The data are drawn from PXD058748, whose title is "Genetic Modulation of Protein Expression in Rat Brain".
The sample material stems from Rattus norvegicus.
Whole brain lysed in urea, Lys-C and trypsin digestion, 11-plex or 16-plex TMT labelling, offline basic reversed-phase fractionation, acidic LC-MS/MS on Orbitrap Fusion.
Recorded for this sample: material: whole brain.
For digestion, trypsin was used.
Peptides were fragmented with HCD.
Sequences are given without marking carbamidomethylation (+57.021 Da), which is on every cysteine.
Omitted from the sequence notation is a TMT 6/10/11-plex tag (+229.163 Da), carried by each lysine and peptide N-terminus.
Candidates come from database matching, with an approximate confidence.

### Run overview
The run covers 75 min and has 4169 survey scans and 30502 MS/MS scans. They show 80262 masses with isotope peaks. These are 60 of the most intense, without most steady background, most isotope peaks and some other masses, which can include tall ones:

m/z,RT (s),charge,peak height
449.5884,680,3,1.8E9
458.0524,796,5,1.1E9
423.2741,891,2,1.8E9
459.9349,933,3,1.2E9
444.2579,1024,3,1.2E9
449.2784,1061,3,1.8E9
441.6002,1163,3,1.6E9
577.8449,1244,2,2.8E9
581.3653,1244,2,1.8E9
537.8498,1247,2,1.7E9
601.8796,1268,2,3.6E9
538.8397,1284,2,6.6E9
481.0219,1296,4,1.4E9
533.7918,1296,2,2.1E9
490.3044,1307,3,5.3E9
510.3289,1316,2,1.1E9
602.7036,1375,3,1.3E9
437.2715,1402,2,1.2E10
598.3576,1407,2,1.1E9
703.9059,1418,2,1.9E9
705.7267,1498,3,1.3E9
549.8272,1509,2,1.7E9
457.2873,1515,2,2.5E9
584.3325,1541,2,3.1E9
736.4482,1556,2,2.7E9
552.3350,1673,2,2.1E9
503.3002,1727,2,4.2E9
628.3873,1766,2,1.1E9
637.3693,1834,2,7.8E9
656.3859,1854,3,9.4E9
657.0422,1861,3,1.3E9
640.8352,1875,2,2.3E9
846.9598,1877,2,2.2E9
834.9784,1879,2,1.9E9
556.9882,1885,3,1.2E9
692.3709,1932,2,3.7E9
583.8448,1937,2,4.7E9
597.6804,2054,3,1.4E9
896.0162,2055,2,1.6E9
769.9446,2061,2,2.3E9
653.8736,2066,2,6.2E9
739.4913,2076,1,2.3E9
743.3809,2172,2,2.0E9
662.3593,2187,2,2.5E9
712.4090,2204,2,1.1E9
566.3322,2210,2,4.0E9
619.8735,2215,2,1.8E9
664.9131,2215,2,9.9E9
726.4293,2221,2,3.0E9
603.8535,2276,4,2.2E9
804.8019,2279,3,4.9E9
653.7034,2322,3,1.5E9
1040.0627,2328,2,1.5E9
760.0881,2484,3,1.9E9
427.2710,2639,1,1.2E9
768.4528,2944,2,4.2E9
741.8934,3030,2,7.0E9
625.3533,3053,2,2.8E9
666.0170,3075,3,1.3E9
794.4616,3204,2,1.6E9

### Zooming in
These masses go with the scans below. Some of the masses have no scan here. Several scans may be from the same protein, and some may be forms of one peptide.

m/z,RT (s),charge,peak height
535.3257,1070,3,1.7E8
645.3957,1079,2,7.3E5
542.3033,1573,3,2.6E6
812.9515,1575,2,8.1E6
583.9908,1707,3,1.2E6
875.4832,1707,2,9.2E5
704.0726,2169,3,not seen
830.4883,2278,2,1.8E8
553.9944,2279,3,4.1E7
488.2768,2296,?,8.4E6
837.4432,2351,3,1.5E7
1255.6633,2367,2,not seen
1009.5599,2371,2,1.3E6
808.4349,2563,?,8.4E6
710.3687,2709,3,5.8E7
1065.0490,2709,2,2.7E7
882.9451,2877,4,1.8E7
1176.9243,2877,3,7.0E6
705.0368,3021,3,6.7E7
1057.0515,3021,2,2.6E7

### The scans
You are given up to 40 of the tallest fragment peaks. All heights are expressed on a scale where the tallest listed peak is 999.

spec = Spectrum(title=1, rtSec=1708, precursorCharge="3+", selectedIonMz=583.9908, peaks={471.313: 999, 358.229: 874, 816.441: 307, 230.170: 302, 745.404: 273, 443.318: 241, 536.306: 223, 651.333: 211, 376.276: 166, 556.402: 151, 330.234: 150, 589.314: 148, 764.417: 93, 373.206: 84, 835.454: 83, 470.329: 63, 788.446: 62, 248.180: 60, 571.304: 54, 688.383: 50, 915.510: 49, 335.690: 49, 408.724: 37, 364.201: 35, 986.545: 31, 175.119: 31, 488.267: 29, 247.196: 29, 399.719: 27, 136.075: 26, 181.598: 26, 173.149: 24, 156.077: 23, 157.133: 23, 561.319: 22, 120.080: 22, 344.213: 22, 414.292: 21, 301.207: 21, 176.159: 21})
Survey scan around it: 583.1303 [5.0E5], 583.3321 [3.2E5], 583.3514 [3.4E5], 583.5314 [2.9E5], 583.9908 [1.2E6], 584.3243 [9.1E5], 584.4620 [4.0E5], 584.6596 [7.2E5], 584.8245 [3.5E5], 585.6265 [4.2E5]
What each peak is:
mz,ion
376.276,y(1) +K
536.306,y(2) +C
651.333,y(3) +D
764.417,y(4) +L
835.454,y(5) +A
344.213,b(1) +N
488.267,b(3) +SG
589.314,b(4) +T
688.383,b(5) +V
745.404,b(6) +G
816.441,b(7) +A
915.510,b(8) +V
986.545,b(9) +A
571.304,b(4)-H2O
561.319,a(4)
788.446,a(7)
230.170,whole tag
Assignment: NSGTVGAVALDCK (0.99)

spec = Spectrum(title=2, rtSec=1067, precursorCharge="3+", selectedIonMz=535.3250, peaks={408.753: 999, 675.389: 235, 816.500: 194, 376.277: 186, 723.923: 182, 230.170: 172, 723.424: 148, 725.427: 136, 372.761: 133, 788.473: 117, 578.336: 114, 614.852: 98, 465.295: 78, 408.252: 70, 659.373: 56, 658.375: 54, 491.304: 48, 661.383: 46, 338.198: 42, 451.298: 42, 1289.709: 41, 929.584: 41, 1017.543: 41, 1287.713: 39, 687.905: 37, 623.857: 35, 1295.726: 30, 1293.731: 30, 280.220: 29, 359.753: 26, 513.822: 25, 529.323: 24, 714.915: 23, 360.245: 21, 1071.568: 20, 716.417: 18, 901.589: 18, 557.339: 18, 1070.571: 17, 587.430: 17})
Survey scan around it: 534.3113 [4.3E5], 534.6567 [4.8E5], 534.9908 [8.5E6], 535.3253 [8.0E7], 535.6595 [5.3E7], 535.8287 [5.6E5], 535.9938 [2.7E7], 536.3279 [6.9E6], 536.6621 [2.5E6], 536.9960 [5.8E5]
What each peak is:
mz,ion
376.277,y(1) +K
491.304,y(2) +D
578.336,y(3) +S
675.389,y(4) +P
338.198,y(4) 2+
788.473,y(5) +L
1017.543,y(8) +GGD
587.430,b(1) +K
816.500,b(4) +GGD
408.753,b(4) 2+
929.584,b(5) +L
465.295,b(5) 2+
513.822,b(6) 2+ +P
557.339,b(7) 2+ +S
614.852,b(8) 2+ +D
901.589,a(5)
529.323,p-H2O 3+
230.170,whole tag
Assignment: KGGDLPSDK (0.99)

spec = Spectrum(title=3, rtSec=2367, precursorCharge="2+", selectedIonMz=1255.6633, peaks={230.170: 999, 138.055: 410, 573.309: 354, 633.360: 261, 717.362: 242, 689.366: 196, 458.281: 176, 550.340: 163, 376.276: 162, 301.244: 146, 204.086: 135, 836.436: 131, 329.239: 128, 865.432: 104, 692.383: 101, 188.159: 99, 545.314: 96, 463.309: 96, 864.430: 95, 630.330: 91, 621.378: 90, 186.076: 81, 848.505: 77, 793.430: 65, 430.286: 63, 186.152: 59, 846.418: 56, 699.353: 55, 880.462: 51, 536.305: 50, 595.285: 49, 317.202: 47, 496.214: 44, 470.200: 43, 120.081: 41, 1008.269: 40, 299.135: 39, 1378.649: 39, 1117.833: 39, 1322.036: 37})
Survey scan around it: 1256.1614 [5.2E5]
What each peak is:
mz,ion
376.276,y(1) +K
463.309,y(2) +S
550.340,y(3) +S
621.378,y(4) +A
848.505,y(6) +NL
329.239,b(1) +V
458.281,b(2) +E
573.309,b(3) +D
630.330,b(4) +G
717.362,b(5) +S
864.430,b(6) +F
699.353,b(5)-H2O
846.418,b(6)-H2O
301.244,a(1)
430.286,a(2)
545.314,a(3)
689.366,a(5)
836.436,a(6)
299.135,PSGG internal
120.081,imm F
230.170,whole tag
865.432,b(6) isotope
Assignment: VEDGSFPSGGNTVSVNLASSK (0.99)

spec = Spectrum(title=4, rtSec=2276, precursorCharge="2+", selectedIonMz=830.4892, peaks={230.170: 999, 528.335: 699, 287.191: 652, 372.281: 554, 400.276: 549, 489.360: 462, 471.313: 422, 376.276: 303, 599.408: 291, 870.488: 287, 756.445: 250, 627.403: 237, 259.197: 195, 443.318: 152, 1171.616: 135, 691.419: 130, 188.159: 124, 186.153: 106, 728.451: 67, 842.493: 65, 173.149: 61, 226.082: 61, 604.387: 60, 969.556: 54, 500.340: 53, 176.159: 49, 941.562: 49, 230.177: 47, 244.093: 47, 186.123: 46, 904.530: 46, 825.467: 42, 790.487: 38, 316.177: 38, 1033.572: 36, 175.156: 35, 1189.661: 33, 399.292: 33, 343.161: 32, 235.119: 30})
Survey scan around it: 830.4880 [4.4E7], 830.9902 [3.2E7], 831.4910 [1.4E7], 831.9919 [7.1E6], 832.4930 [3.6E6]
What each peak is:
mz,ion
376.276,y(1) +K
489.360,y(2) +L
604.387,y(3) +D
691.419,y(4) +S
790.487,y(5) +V
904.530,y(6) +N
1033.572,y(7) +E
1189.661,y(9) +GV
287.191,b(1) +G
400.276,b(2) +L
471.313,b(3) +A
528.335,b(4) +G
627.403,b(5) +V
756.445,b(6) +E
870.488,b(7) +N
969.556,b(8) +V
1171.616,b(10) +SD
259.197,a(1)
372.281,a(2)
443.318,a(3)
500.340,a(4)
599.408,a(5)
728.451,a(6)
842.493,a(7)
941.562,a(8)
226.082,EN-H2O internal
244.093,EN internal
343.161,VEN internal
230.170,whole tag
Assignment: GLAGVENVSDLK (0.99)

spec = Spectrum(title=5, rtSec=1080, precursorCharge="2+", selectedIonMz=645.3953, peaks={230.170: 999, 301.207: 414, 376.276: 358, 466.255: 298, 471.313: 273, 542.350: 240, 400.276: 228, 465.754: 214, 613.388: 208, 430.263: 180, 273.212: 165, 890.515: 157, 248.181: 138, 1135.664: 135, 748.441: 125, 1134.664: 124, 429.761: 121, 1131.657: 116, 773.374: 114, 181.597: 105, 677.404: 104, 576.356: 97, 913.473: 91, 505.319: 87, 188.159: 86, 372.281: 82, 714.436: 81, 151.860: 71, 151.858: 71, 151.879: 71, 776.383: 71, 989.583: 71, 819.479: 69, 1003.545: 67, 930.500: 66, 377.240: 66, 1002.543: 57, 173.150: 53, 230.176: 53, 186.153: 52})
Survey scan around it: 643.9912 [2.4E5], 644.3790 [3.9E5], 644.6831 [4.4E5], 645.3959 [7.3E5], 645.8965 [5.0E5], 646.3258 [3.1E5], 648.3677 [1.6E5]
What each peak is:
mz,ion
376.276,y(1) +K
505.319,y(2) +E
576.356,y(3) +A
677.404,y(4) +T
748.441,y(5) +A
819.479,y(6) +A
890.515,y(7) +A
989.583,y(8) +V
301.207,b(1) +A
400.276,b(2) +V
471.313,b(3) +A
542.350,b(4) +A
613.388,b(5) +A
714.436,b(6) +T
273.212,a(1)
372.281,a(2)
230.170,whole tag
Assignment: AVAAATAEK (0.99)

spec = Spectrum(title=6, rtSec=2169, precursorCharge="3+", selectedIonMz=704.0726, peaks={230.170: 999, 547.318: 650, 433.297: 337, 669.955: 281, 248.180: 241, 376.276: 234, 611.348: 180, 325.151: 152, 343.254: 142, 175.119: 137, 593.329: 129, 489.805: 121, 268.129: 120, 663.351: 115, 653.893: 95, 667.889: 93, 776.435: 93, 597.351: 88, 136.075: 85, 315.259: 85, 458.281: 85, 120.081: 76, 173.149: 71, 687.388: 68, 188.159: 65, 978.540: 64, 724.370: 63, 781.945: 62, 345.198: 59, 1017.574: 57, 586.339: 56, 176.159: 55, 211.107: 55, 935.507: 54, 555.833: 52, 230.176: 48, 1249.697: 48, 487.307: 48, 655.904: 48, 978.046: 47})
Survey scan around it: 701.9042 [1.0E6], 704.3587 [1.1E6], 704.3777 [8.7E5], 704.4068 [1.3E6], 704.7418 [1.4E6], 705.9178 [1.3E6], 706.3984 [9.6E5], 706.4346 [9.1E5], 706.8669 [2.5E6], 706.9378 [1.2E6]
What each peak is:
mz,ion
376.276,y(1) +K
433.297,y(2) +G
663.351,y(4) +DD
776.435,y(5) +L
1017.574,y(7) +QL
343.254,b(1) +L
489.805,b(4) 2+ +YKD
547.318,b(5) 2+ +D
611.348,b(6) 2+ +Q
667.889,b(7) 2+ +L
781.945,b(9) 2+ +LD
315.259,a(1)
136.075,imm Y
230.170,whole tag
Assignment: LYKDDQLLDDGK (0.99)

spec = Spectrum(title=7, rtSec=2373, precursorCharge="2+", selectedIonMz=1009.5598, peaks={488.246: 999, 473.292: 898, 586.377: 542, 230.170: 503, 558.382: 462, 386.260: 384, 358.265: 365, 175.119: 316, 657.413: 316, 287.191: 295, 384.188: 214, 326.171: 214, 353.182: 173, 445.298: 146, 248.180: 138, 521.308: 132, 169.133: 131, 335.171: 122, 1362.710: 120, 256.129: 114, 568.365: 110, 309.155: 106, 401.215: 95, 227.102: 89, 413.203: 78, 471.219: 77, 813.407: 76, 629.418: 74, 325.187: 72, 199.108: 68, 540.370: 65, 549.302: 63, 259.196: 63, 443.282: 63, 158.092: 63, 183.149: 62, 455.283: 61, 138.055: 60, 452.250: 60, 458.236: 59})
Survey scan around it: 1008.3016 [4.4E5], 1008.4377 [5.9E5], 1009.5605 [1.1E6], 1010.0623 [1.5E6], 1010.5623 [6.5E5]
What each peak is:
mz,ion
175.119,y(1) +R
401.215,y(3) +PE
488.246,y(4) +S
813.407,y(7) +PLD
287.191,b(1) +G
386.260,b(2) +V
473.292,b(3) +S
586.377,b(4) +L
657.413,b(5) +A
158.092,y(1)-NH3
384.188,y(3)-NH3
471.219,y(4)-NH3
455.283,b(3)-H2O
568.365,b(4)-H2O
259.196,a(1)
358.265,a(2)
445.298,a(3)
558.382,a(4)
629.418,a(5)
199.108,TP internal
227.102,PE internal
256.129,PGT internal
326.171,PLD internal
353.182,PPGT internal
413.203,PLDS internal
452.250,PGTPV internal
549.302,PPGTPV internal
230.170,whole tag
Assignment: GVSLAPPGTPVPLDSPER (0.99)

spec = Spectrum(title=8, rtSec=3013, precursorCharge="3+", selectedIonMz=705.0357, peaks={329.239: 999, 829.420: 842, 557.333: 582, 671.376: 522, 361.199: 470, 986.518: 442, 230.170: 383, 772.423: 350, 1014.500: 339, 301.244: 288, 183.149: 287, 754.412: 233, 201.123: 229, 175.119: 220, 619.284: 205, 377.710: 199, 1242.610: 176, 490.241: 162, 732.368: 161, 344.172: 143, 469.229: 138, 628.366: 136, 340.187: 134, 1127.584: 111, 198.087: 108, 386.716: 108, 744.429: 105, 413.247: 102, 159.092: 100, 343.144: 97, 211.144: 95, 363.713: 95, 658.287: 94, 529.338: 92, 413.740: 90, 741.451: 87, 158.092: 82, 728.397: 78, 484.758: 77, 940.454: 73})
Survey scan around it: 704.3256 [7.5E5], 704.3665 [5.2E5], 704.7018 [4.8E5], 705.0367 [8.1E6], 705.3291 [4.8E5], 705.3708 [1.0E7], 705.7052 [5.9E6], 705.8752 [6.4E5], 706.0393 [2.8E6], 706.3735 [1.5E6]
What each peak is:
mz,ion
175.119,y(1) +R
361.199,y(2) +W
490.241,y(3) +E
619.284,y(4) +E
732.368,y(5) +I
829.420,y(6) +P
1014.500,y(8) +GQ
1127.584,y(9) +L
1242.610,y(10) +D
329.239,b(1) +V
557.333,b(3) +PM
671.376,b(4) +N
772.423,b(5) +T
986.518,b(7) +VD
158.092,y(1)-NH3
344.172,y(2)-NH3
940.454,y(7)-NH3
754.412,b(5)-H2O
301.244,a(1)
529.338,a(3)
744.429,a(5)
183.149,PI-CO internal
201.123,TV internal
211.144,PI internal
340.187,PIE internal
343.144,PMN internal
469.229,PIEE internal
658.287,PMNTVD internal
159.092,imm W
230.170,whole tag
Assignment: VPMNTVDLGQPIEEWR (0.99)

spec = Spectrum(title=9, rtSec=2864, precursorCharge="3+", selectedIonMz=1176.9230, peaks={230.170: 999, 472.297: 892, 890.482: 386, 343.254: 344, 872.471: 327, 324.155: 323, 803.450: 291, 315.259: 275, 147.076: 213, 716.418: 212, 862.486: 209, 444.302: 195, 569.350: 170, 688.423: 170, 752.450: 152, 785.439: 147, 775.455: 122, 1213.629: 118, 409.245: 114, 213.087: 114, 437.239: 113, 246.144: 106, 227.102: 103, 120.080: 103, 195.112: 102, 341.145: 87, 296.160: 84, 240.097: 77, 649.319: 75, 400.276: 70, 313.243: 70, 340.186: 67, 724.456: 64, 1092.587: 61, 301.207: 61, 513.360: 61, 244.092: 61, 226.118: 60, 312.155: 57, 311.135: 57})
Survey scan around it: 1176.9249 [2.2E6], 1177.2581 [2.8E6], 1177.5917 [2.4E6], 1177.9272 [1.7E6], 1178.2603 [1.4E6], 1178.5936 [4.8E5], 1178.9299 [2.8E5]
What each peak is:
mz,ion
147.076,y(1) +Q
246.144,y(2) +V
343.254,b(1) +I
472.297,b(2) +E
569.350,b(3) +P
716.418,b(4) +F
803.450,b(5) +S
890.482,b(6) +S
1213.629,b(9) +PPE
785.439,b(5)-H2O
872.471,b(6)-H2O
315.259,a(1)
444.302,a(2)
688.423,a(4)
775.455,a(5)
862.486,a(6)
195.112,PP internal
213.087,PD internal
226.118,PQ internal
227.102,EP internal
244.092,QD internal
312.155,PDV internal
324.155,PPE internal
340.186,PEL internal
341.145,PQD internal
437.239,PPEL internal
649.319,PPELPD internal
120.080,imm F
230.170,whole tag
Assignment: IEPFSSPPELPDVM(+15.99)KPQDSGGSANEQAVQ (0.90)

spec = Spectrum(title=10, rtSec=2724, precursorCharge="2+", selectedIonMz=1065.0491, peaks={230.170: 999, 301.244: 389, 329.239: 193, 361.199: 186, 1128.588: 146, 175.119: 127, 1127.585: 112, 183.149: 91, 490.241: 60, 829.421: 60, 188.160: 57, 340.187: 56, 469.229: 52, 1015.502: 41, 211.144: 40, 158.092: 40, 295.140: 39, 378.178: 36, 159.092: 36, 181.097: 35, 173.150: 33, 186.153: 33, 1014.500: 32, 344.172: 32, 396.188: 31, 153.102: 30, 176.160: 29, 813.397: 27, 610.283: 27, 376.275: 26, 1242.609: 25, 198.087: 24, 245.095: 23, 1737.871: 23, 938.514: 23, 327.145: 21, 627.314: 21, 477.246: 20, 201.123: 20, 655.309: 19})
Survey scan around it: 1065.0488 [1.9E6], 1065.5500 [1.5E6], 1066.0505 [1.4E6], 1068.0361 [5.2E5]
Against scan 8, this peptide measures about 16.00 Da heavier. The peaks in common include that scan's b(1), y(1), y(2), y(3), y(6), y(8), y(9) and y(10).
What each peak is:
mz,ion
175.119,y(1) +R
361.199,y(2) +W
490.241,y(3) +E
829.421,y(6) +PIE
1014.500,y(8) +GQ
1127.585,y(9) +L
1242.609,y(10) +D
329.239,b(1) +V
158.092,y(1)-NH3
344.172,y(2)-NH3
938.514,b(7)-CH4SO
301.244,a(1)
340.187,PIE internal
469.229,PIEE internal
655.309,PIEEW internal
159.092,imm W
230.170,whole tag
1128.588,y(9) isotope
Assignment: VPM(+15.99)NTVDLGQPIEEWR (0.99)

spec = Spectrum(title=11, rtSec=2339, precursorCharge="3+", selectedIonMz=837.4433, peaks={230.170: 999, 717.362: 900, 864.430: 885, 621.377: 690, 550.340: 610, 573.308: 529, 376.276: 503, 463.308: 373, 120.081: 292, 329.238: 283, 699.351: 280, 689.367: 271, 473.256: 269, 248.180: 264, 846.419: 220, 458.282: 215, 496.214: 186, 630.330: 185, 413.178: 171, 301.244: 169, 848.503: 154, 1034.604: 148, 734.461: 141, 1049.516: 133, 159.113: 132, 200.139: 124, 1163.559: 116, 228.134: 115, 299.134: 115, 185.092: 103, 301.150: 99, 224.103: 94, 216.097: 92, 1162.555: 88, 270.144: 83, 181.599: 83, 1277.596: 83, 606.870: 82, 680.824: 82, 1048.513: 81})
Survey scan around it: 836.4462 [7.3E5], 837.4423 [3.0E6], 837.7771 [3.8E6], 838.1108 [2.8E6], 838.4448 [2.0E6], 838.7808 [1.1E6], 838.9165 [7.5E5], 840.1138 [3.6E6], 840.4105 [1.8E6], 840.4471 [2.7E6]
Same neutral mass as scan 3, in a different charge state and at about the same time. Recurring here: that scan's b(4), b(5), b(6), y(1), y(2), y(3), y(4) and y(6).
What each peak is:
mz,ion
376.276,y(1) +K
463.308,y(2) +S
550.340,y(3) +S
621.377,y(4) +A
734.461,y(5) +L
848.503,y(6) +N
1034.604,y(8) +SV
329.238,b(1) +V
458.282,b(2) +E
573.308,b(3) +D
630.330,b(4) +G
717.362,b(5) +S
864.430,b(6) +F
1048.513,b(8) +PS
1162.555,b(10) +GG
699.351,b(5)-H2O
846.419,b(6)-H2O
301.244,a(1)
689.367,a(5)
185.092,PS internal
200.139,NL-CO internal
216.097,NT internal
228.134,NL internal
299.134,PSGG internal
301.150,SVN internal
413.178,PSGGN internal
120.081,imm F
230.170,whole tag
1163.559,b(10) isotope
Assignment: VEDGSFPSGGNTVSVNLASSK (0.99)

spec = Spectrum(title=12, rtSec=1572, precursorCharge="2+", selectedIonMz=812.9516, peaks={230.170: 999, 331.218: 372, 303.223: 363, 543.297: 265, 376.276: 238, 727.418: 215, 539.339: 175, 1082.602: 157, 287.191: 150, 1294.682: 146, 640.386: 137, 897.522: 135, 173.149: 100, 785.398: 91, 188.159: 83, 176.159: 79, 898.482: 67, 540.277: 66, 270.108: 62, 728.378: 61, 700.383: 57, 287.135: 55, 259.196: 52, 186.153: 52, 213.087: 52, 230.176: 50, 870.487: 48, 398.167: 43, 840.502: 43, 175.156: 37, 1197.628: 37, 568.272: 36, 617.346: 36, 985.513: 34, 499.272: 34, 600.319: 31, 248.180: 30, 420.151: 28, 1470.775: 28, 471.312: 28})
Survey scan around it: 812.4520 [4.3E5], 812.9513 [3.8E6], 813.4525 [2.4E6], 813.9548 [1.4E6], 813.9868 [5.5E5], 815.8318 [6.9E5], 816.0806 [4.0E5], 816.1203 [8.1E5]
What each peak is:
mz,ion
376.276,y(1) +K
539.339,y(2) +Y
640.386,y(3) +T
727.418,y(4) +S
840.502,y(5) +L
897.522,y(6) +G
1082.602,y(8) +GQ
1197.628,y(9) +D
1294.682,y(10) +P
331.218,b(1) +T
543.297,b(3) +PD
600.319,b(4) +G
728.378,b(5) +Q
785.398,b(6) +G
898.482,b(7) +L
985.513,b(8) +S
303.223,a(1)
700.383,a(5)
870.487,a(7)
213.087,PD internal
270.108,PDG internal
398.167,PDGQ internal
568.272,PDGQGL internal
230.170,whole tag
Assignment: TPDGQGLSTYK (0.99)

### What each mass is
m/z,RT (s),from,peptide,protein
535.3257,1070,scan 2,KGGDLPSDK,Nfasc
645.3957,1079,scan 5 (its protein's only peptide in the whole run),AVAAATAEK,Nudcd3 (rests on one peptide)
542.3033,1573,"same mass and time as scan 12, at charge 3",TPDGQGLSTYK,Ecpas
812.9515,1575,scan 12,TPDGQGLSTYK,Ecpas
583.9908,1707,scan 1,NSGTVGAVALDCK,Asrgl1
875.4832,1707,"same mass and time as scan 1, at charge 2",NSGTVGAVALDCK,Asrgl1
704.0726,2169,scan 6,LYKDDQLLDDGK,Elob
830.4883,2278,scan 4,GLAGVENVSDLK,Pygm
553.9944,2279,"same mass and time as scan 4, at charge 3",GLAGVENVSDLK,Pygm
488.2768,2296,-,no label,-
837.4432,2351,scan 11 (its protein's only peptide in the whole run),VEDGSFPSGGNTVSVNLASSK,Enah (rests on one peptide)
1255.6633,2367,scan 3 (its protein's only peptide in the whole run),VEDGSFPSGGNTVSVNLASSK,Enah (rests on one peptide)
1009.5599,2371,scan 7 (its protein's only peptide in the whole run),GVSLAPPGTPVPLDSPER,Rnf39 (rests on one peptide)
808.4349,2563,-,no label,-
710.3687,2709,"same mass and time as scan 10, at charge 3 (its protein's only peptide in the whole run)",VPM(+15.99)NTVDLGQPIEEWR,Syt2 (rests on one peptide)
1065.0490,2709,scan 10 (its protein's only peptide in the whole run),VPM(+15.99)NTVDLGQPIEEWR,Syt2 (rests on one peptide)
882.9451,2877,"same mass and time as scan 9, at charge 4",IEPFSSPPELPDVM(+15.99)KPQDSGGSANEQAVQ,Elob
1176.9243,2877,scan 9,IEPFSSPPELPDVM(+15.99)KPQDSGGSANEQAVQ,Elob
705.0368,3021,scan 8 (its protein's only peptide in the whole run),VPMNTVDLGQPIEEWR,Syt2 (rests on one peptide)
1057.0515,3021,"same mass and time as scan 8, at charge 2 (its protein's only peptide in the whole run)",VPMNTVDLGQPIEEWR,Syt2 (rests on one peptide)

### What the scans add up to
- Scans 6 and 9: 2 peptides of Elongin-B (Elob, P62870). These scans cover residues 44-55 and 90-118 of its 118 residues.